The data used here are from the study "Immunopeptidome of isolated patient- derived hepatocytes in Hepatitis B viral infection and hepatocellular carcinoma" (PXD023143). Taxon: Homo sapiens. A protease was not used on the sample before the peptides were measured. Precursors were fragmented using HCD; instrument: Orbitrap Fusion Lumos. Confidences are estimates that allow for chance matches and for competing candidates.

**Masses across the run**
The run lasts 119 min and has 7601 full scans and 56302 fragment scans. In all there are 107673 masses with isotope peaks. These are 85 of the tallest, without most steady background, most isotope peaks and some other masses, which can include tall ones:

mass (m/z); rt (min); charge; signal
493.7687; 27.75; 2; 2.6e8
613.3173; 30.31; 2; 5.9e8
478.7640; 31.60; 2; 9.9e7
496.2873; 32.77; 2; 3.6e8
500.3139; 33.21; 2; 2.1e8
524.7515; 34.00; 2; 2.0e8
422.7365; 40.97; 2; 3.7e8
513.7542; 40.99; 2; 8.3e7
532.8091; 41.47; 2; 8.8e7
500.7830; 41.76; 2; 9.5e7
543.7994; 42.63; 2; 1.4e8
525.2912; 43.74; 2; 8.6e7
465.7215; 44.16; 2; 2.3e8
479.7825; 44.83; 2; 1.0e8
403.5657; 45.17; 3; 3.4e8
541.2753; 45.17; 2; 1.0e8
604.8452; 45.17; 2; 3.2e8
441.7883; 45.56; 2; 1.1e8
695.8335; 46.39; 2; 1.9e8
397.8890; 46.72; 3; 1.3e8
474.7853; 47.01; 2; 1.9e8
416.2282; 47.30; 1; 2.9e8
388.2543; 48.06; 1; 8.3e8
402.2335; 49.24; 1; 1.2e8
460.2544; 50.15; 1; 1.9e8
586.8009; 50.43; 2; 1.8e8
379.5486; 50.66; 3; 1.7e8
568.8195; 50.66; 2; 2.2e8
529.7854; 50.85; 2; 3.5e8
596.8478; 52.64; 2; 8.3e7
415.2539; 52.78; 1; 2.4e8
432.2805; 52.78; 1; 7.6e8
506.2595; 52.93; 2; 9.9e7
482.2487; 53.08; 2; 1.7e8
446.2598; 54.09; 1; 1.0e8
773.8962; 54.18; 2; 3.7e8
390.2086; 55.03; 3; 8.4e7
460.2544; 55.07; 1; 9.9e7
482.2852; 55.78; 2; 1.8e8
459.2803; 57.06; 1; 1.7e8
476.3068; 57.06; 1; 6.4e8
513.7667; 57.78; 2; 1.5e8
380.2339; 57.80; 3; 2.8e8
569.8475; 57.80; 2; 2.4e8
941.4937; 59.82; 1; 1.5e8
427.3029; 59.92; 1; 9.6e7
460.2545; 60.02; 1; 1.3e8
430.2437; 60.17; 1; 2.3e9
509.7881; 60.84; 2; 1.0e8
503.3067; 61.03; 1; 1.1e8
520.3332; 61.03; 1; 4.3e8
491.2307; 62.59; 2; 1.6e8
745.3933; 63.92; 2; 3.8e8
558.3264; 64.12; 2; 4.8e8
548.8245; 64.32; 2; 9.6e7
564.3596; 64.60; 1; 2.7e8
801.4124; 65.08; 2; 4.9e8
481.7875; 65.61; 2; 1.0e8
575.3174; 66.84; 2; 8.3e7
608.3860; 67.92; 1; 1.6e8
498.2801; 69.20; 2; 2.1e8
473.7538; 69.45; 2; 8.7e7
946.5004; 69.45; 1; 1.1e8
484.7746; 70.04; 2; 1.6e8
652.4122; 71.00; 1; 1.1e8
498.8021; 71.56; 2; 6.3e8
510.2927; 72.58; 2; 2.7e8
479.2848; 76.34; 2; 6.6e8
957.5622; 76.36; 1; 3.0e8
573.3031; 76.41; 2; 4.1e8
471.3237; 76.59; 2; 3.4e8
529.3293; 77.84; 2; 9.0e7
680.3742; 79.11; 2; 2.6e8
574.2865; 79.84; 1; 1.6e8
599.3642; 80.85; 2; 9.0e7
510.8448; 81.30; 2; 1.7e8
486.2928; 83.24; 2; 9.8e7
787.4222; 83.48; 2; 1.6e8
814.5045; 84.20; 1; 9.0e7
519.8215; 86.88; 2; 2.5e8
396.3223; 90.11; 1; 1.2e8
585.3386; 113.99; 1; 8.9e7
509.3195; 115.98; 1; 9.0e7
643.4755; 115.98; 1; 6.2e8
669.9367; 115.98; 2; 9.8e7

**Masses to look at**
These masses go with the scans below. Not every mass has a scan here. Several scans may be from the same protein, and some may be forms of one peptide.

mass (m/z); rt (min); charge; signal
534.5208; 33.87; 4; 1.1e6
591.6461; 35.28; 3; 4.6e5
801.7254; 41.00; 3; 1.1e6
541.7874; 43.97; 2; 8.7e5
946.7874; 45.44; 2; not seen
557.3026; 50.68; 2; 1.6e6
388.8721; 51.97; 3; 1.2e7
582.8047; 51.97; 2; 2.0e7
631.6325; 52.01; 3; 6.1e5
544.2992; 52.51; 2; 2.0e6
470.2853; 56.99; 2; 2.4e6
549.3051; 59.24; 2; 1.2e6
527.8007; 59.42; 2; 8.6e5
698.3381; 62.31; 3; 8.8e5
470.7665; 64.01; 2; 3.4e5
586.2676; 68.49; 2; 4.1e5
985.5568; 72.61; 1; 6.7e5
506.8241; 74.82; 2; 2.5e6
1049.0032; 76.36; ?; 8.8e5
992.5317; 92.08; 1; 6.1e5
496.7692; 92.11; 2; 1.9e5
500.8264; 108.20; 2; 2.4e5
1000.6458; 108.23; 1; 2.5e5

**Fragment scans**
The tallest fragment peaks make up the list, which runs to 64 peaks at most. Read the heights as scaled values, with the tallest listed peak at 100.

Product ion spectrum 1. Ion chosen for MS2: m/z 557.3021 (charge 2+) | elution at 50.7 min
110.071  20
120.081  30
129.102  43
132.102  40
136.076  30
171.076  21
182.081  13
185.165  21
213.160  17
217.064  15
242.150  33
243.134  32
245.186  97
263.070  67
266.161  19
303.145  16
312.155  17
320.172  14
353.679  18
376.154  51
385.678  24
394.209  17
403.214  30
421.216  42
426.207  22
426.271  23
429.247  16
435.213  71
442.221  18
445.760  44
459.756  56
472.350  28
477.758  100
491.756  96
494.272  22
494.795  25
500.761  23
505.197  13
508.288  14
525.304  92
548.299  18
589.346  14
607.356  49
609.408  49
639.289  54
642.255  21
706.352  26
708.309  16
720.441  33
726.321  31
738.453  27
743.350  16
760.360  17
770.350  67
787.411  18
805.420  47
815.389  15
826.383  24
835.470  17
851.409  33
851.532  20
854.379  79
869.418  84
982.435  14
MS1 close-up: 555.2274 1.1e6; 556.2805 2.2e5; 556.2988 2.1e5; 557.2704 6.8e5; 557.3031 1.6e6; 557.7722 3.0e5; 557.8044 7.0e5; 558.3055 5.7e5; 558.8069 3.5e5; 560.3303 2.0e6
Candidates, best first:
#1 M(+15.99)DLEHKVLL - confident
From: Chromodomain-helicase-DNA-binding protein 8 (CHD8, Q9HCK8) (or a close relative)
Assigned peaks: 110.07 [H immonium], 132.10 [y1+], 185.17 [int(VL-CO)], 213.16 [int(VL)], 243.13 [int(LE)], 245.19 [y2+], 263.07 [b2+], 266.16 [int(HK)], 312.16 [b3-CH4SO+], 376.15 [b3+], 385.68 [b6++], 426.21 [b7-H2O++], 426.27 [y7++], 435.21 [b7++], 472.35 [y4+], 491.76 [b8++], 494.27 [int(EHKV)], 505.20 [b4+], 508.29 [int(LEHK)], 525.30 [p-CH4SO++], 548.30 [p-H2O++], 609.41 [y5+], 642.26 [b5+], 706.35 [b6-CH4SO+], 720.44 [y6-H2O+], 738.45 [y6+], 770.35 [b6+], 805.42 [b7-CH4SO+], 851.41 [b7-H2O+], 851.53 [y7+], 869.42 [b7+]

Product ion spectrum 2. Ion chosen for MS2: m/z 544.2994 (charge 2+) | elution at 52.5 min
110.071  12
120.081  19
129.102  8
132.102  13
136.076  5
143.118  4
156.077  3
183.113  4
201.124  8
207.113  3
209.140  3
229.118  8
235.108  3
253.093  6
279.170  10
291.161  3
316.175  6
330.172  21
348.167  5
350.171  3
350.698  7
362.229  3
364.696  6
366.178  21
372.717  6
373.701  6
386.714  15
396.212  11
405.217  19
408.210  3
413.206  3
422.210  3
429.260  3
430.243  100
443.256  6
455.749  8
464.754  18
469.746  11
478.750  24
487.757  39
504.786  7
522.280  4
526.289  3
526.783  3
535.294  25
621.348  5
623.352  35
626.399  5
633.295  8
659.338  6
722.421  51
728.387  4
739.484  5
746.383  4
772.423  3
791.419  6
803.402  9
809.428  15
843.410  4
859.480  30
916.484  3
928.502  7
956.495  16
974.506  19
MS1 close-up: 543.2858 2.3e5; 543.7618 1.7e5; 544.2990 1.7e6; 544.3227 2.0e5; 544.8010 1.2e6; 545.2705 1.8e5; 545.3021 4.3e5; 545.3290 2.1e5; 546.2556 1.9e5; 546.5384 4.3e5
Candidates, best first:
#1 LDHVRTSFL - confident
From: Unconventional myosin-Ic (MYO1C, O00159)
Assigned peaks: 110.07 [H immonium], 120.08 [F immonium], 132.10 [y1+], 201.12 [a2+], 207.11 [int(SF-CO)], 229.12 [b2+], 235.11 [int(SF)], 253.09 [int(DH)], 279.17 [y2+], 348.17 [b3-H2O+], 366.18 [b3+], 396.21 [b7-H2O++], 405.22 [b7++], 430.24 [y7++], 469.75 [b8-H2O++], 478.75 [b8++], 487.76 [y8++], 535.29 [p-H2O++], 621.35 [b5+], 623.35 [y5+], 722.42 [y6+], 791.42 [b7-H2O+], 809.43 [b7+], 859.48 [y7+], 928.50 [a8+], 956.50 [b8+], 974.51 [y8+]

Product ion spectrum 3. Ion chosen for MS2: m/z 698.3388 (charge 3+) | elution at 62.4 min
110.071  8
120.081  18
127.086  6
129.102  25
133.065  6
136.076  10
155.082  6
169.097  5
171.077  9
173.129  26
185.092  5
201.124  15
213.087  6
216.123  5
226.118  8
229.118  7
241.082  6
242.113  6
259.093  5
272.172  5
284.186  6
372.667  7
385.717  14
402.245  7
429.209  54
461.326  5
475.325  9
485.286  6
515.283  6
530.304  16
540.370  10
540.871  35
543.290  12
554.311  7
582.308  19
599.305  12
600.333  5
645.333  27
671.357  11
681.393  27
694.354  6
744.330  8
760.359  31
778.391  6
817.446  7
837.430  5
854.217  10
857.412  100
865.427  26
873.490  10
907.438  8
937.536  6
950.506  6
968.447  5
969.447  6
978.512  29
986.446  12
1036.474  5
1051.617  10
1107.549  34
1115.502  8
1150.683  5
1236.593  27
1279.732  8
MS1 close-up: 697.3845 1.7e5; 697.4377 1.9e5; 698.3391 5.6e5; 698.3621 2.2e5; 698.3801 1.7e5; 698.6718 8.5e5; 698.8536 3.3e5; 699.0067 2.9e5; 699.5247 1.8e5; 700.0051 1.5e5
Candidates, best first:
#1 SLLMHPDALEEPDDQNRI - confident
From: Low affinity immunoglobulin gamma Fc region receptor II-b (FCGR2B, P31994)
Assigned peaks: 110.07 [H immonium], 173.13 [a2+], 185.09 [int(PD-CO)], 201.12 [b2+], 213.09 [int(PD)], 241.08 [int(EE-H2O)], 259.09 [int(EE)], 402.25 [y3+], 429.21 [y7++], 530.30 [y4+], 554.31 [a5+], 582.31 [b5+], 645.33 [y5+], 760.36 [y6+], 837.43 [a8+], 857.41 [y7+], 865.43 [b8+], 968.45 [y8-H2O+], 969.45 [y8-H2O+ 13C], 978.51 [b9+], 986.45 [y8+], 1107.55 [b10+], 1115.50 [y9+], 1236.59 [b11+]

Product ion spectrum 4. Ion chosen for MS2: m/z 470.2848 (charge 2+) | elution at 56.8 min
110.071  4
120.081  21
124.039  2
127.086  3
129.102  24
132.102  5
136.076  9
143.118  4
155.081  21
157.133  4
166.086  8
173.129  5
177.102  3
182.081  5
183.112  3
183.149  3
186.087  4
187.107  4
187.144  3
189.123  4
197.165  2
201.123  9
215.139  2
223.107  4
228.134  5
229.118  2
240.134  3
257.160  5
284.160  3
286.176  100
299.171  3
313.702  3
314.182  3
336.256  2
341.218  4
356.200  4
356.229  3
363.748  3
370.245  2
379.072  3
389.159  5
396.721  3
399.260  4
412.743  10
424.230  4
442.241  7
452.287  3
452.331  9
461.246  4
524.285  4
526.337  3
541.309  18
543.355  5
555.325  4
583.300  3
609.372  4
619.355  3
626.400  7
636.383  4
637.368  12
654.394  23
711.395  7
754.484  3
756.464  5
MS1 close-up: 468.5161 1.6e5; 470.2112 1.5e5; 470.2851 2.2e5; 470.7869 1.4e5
Candidates, best first:
#1 GQKQVIPGL - confident
From: Peptidyl-prolyl cis-trans isomerase FKBP11 (FKBP11, Q9NYL4)
Assigned peaks: 127.09 [int(PG-CO)], 132.10 [y1+], 155.08 [int(PG)], 186.09 [b2+], 189.12 [y2+], 228.13 [int(QV)], 257.16 [int(QK)], 286.18 [y3+], 314.18 [b3+], 341.22 [int(QVI)], 356.23 [int(KQV)], 399.26 [y4+], 424.23 [b4-H2O+], 442.24 [b4+], 524.29 [b5-NH3+], 541.31 [b5+], 626.40 [a6+], 636.38 [b6-H2O+], 637.37 [b6-NH3+], 654.39 [b6+], 754.48 [y7+]

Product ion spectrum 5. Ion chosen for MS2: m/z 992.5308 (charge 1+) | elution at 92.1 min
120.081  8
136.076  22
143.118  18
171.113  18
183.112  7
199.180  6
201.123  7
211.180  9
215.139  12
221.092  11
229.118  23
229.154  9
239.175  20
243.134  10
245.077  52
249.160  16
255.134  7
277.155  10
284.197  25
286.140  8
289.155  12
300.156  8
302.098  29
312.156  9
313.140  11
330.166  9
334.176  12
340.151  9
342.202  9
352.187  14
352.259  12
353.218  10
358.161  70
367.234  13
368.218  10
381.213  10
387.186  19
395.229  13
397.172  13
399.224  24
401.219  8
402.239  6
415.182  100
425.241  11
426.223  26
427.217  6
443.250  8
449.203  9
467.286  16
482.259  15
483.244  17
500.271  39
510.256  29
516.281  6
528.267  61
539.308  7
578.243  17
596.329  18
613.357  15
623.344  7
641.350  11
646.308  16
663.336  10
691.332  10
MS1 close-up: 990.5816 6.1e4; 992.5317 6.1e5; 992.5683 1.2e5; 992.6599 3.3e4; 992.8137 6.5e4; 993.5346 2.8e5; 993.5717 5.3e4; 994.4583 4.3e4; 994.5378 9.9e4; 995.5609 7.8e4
Candidates, best first:
#1 GLIDEIYGI - confident
From: Vacuolar protein sorting-associated protein 33A (VPS33A, Q96AX1)
Assigned peaks: 136.08 [Y immonium], 143.12 [a2+], 171.11 [b2+], 284.20 [b3+], 334.18 [y3-H2O+], 340.15 [int(IDE-H2O)], 342.20 [int(LID)], 352.19 [y3+], 358.16 [int(IDE)], 381.21 [b4-H2O+], 399.22 [b4+], 500.27 [a5+], 510.26 [b5-H2O+], 528.27 [b5+], 613.36 [a6+], 623.34 [b6-H2O+], 641.35 [b6+], 691.33 [y6-H2O+]

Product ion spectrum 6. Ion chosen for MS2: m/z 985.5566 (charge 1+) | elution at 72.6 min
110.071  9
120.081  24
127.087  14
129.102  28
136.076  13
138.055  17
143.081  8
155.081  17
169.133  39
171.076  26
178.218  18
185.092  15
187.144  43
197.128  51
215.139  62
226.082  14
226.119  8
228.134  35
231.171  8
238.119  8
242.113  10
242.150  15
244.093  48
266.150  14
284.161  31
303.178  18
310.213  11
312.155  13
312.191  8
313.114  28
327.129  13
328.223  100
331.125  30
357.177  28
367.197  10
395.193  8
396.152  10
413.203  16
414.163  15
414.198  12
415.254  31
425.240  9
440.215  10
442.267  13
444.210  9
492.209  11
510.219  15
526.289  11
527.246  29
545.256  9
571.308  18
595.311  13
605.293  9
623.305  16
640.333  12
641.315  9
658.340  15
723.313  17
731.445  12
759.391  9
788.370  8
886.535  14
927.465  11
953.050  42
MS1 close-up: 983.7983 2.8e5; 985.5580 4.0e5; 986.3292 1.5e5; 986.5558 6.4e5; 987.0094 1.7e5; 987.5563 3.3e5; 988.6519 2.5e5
Candidates, best first:
#1 TLINESPVL - confident
From: Platelet-derived growth factor receptor beta (PDGFRB, P09619)
Assigned peaks: 187.14 [a2+], 215.14 [b2+], 231.17 [y2+], 266.15 [int(SPV-H2O)], 284.16 [int(SPV)], 310.21 [y3-H2O+], 313.11 [int(NES-H2O)], 328.22 [b3+], 331.13 [int(NES)], 357.18 [int(INE)], 413.20 [int(ESPV)], 415.25 [y4+], 425.24 [b4-NH3+], 442.27 [b4+], 444.21 [int(INES)], 526.29 [y5-H2O+], 571.31 [b5+], 640.33 [b6-H2O+], 641.32 [b6-NH3+], 658.34 [b6+]

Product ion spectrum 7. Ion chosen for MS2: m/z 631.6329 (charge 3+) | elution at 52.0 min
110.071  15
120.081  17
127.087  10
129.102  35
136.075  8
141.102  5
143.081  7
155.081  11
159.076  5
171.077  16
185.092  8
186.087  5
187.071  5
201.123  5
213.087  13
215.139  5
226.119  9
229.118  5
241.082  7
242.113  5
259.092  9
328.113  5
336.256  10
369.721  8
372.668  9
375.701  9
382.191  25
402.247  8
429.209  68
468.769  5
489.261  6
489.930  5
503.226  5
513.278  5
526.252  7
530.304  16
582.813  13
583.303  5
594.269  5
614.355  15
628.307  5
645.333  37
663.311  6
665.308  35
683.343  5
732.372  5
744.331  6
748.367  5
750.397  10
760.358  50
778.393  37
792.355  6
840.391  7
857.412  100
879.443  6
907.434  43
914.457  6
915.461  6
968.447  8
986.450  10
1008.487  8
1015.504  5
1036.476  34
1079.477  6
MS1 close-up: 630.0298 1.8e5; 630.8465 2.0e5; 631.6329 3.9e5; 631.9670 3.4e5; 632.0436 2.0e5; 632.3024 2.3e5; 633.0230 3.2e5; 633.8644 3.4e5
Against scan 3, this peptide measures about 200.12 Da lighter. The peaks in common include scan 3's y3+, y4+, y5+, y6+, y7+, y7++ and y8+. Shifted by that mass: that scan's b5+ to 382.19 (b3+ here), b8+ to 665.31 (b6+ here), b9+ to 778.39 (b7+ here), b10+ to 907.43 (b8+ here), b11+ to 1036.48 (b9+ here).
Candidates, best first:
#1 LMHPDALEEPDDQNRI - confident
From: Low affinity immunoglobulin gamma Fc region receptor II-b (FCGR2B, P31994)
Assigned peaks: 110.07 [H immonium], 159.08 [int(DA-CO)], 185.09 [int(PD-CO)], 187.07 [int(DA)], 213.09 [int(PD)], 241.08 [int(EE-H2O)], 259.09 [int(EE)], 328.11 [int(PDD)], 382.19 [b3+], 402.25 [y3+], 429.21 [y7++], 513.28 [y4-NH3+], 526.25 [int(PDALE)], 530.30 [y4+], 594.27 [b5+], 628.31 [y5-NH3+], 645.33 [y5+], 665.31 [b6+], 750.40 [a7+], 760.36 [y6+], 778.39 [b7+], 840.39 [y7-NH3+], 857.41 [y7+], 879.44 [a8+], 907.43 [b8+], 968.45 [y8-H2O+], 986.45 [y8+], 1008.49 [a9+], 1036.48 [b9+]

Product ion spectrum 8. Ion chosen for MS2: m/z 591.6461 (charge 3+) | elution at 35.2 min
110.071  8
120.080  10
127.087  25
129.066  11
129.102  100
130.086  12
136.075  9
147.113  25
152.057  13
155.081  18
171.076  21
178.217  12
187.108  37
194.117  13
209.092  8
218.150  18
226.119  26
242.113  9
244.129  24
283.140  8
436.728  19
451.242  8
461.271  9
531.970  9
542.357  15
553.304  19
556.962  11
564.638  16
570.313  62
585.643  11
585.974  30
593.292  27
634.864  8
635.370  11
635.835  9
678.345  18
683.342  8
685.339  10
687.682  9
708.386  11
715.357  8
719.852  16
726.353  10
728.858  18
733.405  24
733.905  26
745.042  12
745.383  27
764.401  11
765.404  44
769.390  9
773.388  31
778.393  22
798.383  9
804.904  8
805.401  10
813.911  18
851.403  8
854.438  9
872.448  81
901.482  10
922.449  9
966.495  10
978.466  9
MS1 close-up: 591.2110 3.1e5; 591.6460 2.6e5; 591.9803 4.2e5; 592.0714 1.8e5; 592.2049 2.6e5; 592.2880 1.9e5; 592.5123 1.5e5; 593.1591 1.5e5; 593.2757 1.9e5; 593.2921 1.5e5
Candidates, best first:
#1 FPMSNHTRERVTVAK - fairly confident
Assigned peaks: 110.07 [H immonium], 120.08 [F immonium], 129.10 [y1-H2O+], 130.09 [y1-NH3+], 147.11 [y1+], 218.15 [y2+], 585.64 [p-H2O+++], 585.97 [p-NH3+++], 719.85 [b12-H2O++], 728.86 [b12++], 769.39 [b13-H2O++], 778.39 [b13++], 804.90 [b14-H2O++], 805.40 [b14-NH3++], 813.91 [b14++]

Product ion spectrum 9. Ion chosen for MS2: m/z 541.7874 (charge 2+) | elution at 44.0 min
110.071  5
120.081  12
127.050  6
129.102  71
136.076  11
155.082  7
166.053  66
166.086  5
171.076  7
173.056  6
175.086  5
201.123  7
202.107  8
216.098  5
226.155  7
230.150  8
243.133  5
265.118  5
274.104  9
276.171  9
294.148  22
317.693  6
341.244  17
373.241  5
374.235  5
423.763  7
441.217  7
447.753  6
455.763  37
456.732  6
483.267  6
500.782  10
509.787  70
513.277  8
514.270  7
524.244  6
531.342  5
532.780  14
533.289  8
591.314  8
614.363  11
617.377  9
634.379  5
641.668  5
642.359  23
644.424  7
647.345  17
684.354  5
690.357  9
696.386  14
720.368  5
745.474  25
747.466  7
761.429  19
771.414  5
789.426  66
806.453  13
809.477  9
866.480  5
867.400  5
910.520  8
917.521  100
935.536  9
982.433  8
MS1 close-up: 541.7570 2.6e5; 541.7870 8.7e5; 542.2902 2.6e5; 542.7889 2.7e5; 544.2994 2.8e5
Candidates, best first:
#1 GDTLRVFKM(+15.99) - confident
From: Transducin beta-like protein 2 (TBL2, Q9Y4P3)
Assigned peaks: 120.08 [F immonium], 166.05 [y1+], 173.06 [b2+], 230.15 [y2-CH4SO+], 274.10 [b3+], 276.17 [int(FK)], 294.15 [y2+], 423.76 [y7-CH4SO++], 441.22 [y3+], 455.76 [y7++], 509.79 [p-CH4SO++], 513.28 [y8++], 531.34 [int(RVFK)], 532.78 [p-H2O++], 614.36 [a6+], 642.36 [b6+], 696.39 [y5+], 745.47 [y6-CH4SO+], 761.43 [a7+], 771.41 [b7-H2O+], 789.43 [b7+], 809.48 [y6+], 910.52 [y7+], 917.52 [b8+]

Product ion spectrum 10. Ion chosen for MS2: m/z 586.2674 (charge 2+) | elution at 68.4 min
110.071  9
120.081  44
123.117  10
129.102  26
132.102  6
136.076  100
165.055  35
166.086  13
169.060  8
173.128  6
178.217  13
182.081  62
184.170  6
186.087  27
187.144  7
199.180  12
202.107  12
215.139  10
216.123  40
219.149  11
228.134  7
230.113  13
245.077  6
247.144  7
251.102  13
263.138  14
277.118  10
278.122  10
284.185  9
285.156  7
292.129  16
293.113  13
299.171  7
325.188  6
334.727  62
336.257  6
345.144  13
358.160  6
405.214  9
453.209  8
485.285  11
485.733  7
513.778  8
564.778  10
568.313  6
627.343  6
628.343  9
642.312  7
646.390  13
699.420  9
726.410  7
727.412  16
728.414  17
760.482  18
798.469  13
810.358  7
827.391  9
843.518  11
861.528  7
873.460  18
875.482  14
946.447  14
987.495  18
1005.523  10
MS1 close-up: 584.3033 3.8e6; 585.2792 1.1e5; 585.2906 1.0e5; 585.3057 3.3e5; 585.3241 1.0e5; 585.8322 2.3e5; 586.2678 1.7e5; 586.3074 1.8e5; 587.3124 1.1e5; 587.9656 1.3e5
Candidates, best first:
#1 GQIGNLEDYY - fairly confident
From: Proprotein convertase subtilisin/kexin type 6 (PCSK6, P29122)
Assigned peaks: 136.08 [Y immonium], 169.06 [b2-NH3+], 182.08 [y1+], 186.09 [b2+], 285.16 [int(IGN)], 299.17 [b3+], 345.14 [y2+], 358.16 [int(LED)], 453.21 [b5-NH3+], 810.36 [b8-NH3+], 827.39 [b8+]

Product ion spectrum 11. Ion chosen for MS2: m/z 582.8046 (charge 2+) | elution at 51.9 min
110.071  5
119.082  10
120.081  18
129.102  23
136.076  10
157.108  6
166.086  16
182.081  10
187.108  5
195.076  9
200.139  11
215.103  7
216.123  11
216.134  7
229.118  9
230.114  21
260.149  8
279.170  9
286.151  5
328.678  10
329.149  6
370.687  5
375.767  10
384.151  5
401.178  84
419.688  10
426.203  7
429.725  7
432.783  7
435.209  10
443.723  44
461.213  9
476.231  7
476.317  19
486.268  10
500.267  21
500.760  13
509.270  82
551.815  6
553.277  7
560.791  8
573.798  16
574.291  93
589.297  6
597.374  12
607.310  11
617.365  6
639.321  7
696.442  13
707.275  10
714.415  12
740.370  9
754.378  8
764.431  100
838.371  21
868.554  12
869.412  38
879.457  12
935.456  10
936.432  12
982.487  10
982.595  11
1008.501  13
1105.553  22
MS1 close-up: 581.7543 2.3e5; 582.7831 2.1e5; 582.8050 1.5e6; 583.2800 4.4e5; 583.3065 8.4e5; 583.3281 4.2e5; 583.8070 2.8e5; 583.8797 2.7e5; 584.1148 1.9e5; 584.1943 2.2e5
Candidates, best first:
#1 REDVRTELF - confident
From: C-type lectin domain family 4 member G (CLEC4G, Q6UXB4)
Assigned peaks: 120.08 [F immonium], 166.09 [y1+], 187.11 [int(DV-CO)], 215.10 [int(DV)], 279.17 [y2+], 286.15 [b2+], 328.68 [b5++], 370.69 [b6-NH3++], 384.15 [b3-NH3+], 401.18 [b3+], 435.21 [b7-NH3++], 443.72 [b7++], 486.27 [int(VRTE)], 500.27 [b8++], 573.80 [p-H2O++], 574.29 [p-NH3++], 639.32 [b5-NH3+], 740.37 [b6-NH3+], 764.43 [y6+], 869.41 [b7-NH3+], 879.46 [y7+], 1008.50 [y8+]

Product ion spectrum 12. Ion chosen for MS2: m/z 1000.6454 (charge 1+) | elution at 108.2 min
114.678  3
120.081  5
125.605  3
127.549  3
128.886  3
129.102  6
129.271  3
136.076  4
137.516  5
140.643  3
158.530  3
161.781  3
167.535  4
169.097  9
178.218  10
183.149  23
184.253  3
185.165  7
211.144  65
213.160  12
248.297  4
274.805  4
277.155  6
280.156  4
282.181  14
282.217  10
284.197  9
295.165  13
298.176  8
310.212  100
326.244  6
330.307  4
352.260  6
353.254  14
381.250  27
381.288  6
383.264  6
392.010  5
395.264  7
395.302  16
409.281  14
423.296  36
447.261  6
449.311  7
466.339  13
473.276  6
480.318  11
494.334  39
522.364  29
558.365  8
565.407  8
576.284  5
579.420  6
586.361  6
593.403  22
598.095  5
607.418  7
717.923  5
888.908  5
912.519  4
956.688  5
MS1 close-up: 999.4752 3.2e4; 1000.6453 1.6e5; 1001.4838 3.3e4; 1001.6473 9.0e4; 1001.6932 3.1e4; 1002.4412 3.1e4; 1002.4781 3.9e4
Candidates, best first:
#1 VLAPLVIYL - confident
From: Frizzled-8 (FZD8, Q9H461)
Assigned peaks: 136.08 [Y immonium], 185.17 [a2+], 213.16 [b2+], 277.16 [y2-H2O+], 284.20 [b3+], 295.17 [y2+], 353.25 [a4+], 381.25 [b4+], 466.34 [a5+], 494.33 [b5+], 565.41 [a6+], 593.40 [b6+]

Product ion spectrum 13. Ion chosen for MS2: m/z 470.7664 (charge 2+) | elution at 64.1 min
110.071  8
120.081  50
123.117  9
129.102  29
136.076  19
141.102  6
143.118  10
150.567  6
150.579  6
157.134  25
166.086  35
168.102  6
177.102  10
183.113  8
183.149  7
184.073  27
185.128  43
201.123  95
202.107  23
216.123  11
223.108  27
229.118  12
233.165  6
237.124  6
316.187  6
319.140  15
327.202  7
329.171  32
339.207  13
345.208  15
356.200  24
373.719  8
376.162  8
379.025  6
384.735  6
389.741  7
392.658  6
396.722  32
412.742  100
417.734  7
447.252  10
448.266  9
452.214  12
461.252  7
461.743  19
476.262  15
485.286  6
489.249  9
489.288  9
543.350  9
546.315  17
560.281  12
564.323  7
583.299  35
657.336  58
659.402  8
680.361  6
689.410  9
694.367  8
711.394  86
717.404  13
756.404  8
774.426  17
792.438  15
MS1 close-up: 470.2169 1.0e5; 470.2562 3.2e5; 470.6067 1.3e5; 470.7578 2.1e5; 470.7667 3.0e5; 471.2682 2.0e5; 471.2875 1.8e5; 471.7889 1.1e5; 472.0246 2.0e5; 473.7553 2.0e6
Candidates, best first:
#1 ALVPALGHY - confident
From: Ubiquitin-conjugating enzyme E2 variant 3 (UEVLD, Q8IX04)
Assigned peaks: 110.07 [H immonium], 136.08 [Y immonium], 157.13 [a2+], 185.13 [b2+], 319.14 [y2+], 329.17 [y6++], 376.16 [y3+], 476.26 [int(PALGH)], 489.25 [y4+], 560.28 [y5+], 657.34 [y6+], 756.40 [y7+]
Probable co-eluting peptide: DLKRGFGF, charge 2, m/z 470.26; its peaks: 166.09 [y1+], 223.11 [y2+], 229.12 [b2+], 583.30 [y5+], 711.39 [y6+], 717.40 [b6+], 774.43 [b7+]

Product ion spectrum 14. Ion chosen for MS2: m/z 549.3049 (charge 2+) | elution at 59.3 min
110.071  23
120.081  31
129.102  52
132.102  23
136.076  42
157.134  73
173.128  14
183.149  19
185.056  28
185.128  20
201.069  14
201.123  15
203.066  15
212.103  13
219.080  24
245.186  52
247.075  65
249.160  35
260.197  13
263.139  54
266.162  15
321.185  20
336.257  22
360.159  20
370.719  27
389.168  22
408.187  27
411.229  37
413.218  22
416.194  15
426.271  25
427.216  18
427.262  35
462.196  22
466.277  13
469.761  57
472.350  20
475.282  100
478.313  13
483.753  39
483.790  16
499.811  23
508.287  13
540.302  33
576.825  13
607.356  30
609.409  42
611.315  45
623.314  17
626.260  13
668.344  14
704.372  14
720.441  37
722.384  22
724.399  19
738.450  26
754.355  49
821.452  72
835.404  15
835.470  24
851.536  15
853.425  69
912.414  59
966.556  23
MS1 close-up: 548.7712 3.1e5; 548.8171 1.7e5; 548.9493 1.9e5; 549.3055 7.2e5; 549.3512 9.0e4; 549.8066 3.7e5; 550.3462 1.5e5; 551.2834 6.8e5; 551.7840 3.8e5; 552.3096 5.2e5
Against scan 1, the neutral mass is about 15.99 Da lighter. Shared peaks include that scan's y1+, y2+, y4+, y5+, y6+, y7+ and y7++. Moved by the same mass: scan 1's b2+ to 247.08, b3+ to 360.16, b5+ to 626.26, b6+ to 754.36, b7+ to 853.43.
Candidates, best first:
#1 MDLEHKVLL - confident
From: Chromodomain-helicase-DNA-binding protein 8 (CHD8, Q9HCK8) (or a close relative)
Assigned peaks: 110.07 [H immonium], 132.10 [y1+], 219.08 [a2+], 245.19 [y2+], 247.08 [b2+], 360.16 [b3+], 426.27 [y7++], 427.22 [b7++], 472.35 [y4+], 478.31 [int(HKVL)], 483.75 [b8++], 508.29 [int(LEHK)], 540.30 [p-H2O++], 609.41 [y5+], 626.26 [b5+], 720.44 [y6-H2O+], 738.45 [y6+], 754.36 [b6+], 851.54 [y7+], 853.43 [b7+], 966.56 [y8+]

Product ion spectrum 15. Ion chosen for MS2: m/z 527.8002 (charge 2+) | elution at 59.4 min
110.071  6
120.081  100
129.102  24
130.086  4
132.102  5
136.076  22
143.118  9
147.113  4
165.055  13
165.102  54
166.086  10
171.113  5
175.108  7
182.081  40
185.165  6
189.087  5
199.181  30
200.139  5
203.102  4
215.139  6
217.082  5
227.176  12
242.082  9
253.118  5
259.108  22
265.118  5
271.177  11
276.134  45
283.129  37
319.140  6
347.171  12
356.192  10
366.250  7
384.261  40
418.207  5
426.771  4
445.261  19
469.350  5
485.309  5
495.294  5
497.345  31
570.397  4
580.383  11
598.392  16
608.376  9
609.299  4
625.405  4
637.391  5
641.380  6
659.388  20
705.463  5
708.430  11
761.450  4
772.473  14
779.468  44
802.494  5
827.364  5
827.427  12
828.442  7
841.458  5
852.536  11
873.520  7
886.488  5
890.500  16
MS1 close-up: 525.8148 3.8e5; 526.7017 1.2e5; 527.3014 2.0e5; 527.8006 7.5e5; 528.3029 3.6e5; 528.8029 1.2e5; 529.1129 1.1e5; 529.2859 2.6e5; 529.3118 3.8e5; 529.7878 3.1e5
Candidates, best first:
#1 FQAAKIITY - confident
From: Atrial natriuretic peptide receptor 1 (NPR1, P16066)
Assigned peaks: 120.08 [F immonium], 136.08 [Y immonium], 182.08 [y1+], 199.18 [int(II-CO)], 200.14 [int(AK)], 215.14 [int(IT)], 227.18 [int(II)], 259.11 [b2-NH3+], 265.12 [y2-H2O+], 271.18 [int(AAK)], 276.13 [b2+], 283.13 [y2+], 347.17 [b3+], 384.26 [int(AAKI)], 418.21 [b4+], 445.26 [y8-H2O++], 637.39 [y5+], 641.38 [b6-H2O+], 659.39 [b6+], 708.43 [y6+], 761.45 [y7-H2O+], 772.47 [b7+], 779.47 [y7+], 873.52 [b8+], 890.50 [y8-NH3+]

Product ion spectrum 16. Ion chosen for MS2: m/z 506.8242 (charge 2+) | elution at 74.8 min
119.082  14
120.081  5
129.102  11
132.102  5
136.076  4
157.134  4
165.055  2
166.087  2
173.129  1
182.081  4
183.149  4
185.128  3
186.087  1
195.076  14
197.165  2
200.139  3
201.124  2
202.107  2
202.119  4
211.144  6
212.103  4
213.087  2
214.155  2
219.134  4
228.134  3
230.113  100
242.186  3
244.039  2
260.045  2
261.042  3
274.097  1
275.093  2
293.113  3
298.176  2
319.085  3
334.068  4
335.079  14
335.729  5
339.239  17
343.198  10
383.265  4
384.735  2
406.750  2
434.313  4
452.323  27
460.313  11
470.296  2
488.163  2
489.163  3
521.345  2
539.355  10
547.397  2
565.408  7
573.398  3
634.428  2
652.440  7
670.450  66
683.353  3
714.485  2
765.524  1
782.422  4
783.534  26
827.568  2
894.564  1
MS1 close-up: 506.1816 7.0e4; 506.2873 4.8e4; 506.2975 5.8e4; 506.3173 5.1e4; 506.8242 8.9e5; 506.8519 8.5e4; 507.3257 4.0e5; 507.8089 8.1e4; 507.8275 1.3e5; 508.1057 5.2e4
Candidates, best first:
#1 TQIPLKLSL - confident
From: Cytochrome P450 3A4 (CYP3A4, P08684)
Assigned peaks: 132.10 [y1+], 183.15 [int(IP-CO)], 201.12 [y2-H2O+], 202.12 [a2+], 211.14 [int(IP)], 212.10 [b2-H2O+], 213.09 [b2-NH3+], 219.13 [y2+], 230.11 [b2+], 242.19 [int(LK)], 335.73 [y6++], 339.24 [int(PLK)], 343.20 [b3+], 383.27 [y7-H2O++], 452.32 [int(IPLK)], 460.31 [y4+], 539.36 [int(PLKLS)], 573.40 [y5+], 652.44 [y6-H2O+], 670.45 [y6+], 765.52 [y7-H2O+], 783.53 [y7+], 894.56 [y8-NH3+]

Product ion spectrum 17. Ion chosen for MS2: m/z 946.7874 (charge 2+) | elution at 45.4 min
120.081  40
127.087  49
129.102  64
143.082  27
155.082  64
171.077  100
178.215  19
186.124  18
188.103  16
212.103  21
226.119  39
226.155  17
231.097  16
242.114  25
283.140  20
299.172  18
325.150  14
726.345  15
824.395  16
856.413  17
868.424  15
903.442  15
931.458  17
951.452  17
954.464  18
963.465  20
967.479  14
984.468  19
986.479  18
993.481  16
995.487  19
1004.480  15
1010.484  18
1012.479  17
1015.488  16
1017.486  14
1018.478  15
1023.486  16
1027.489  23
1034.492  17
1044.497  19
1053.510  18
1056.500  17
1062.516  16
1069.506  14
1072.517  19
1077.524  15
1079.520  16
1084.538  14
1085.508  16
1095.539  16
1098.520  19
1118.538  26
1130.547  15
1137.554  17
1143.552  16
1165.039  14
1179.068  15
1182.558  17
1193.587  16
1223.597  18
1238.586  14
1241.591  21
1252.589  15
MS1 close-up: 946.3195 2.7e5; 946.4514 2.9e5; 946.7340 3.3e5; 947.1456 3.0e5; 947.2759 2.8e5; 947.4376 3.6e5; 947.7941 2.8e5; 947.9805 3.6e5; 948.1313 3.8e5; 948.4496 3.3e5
Candidates, best first: unidentified

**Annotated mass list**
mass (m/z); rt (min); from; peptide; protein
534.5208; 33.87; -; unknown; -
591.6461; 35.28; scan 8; FPMSNHTRERVTVAK; -
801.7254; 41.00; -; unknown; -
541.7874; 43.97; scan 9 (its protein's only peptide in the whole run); GDTLRVFKM(+15.99); TBL2 (rests on one peptide)
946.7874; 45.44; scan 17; unknown; -
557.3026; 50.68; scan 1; M(+15.99)DLEHKVLL; CHD8 (or a close relative)
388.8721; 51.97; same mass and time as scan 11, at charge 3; REDVRTELF; CLEC4G
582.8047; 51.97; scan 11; REDVRTELF; CLEC4G
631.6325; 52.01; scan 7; LMHPDALEEPDDQNRI; FCGR2B
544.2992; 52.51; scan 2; LDHVRTSFL; MYO1C
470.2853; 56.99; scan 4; GQKQVIPGL; FKBP11
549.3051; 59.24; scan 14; MDLEHKVLL; CHD8 (or a close relative)
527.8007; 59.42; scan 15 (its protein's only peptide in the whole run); FQAAKIITY; NPR1 (rests on one peptide)
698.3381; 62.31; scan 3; SLLMHPDALEEPDDQNRI; FCGR2B
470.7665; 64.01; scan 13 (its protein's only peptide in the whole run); ALVPALGHY; UEVLD (rests on one peptide)
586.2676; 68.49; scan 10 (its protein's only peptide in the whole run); GQIGNLEDYY; PCSK6 (rests on one peptide)
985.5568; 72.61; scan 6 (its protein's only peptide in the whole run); TLINESPVL; PDGFRB (rests on one peptide)
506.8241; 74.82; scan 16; TQIPLKLSL; CYP3A4
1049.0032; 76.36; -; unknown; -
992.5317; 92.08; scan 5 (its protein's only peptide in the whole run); GLIDEIYGI; VPS33A (rests on one peptide)
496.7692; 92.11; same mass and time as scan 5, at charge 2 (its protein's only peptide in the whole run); GLIDEIYGI; VPS33A (rests on one peptide)
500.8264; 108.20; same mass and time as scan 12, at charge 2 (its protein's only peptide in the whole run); VLAPLVIYL; FZD8 (rests on one peptide)
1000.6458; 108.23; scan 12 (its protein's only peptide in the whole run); VLAPLVIYL; FZD8 (rests on one peptide)

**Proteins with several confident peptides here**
- Scans 3 and 7: 2 peptides of Low affinity immunoglobulin gamma Fc region receptor II-b (FCGR2B, P31994). These scans cover residues 293-310 of its 310 residues.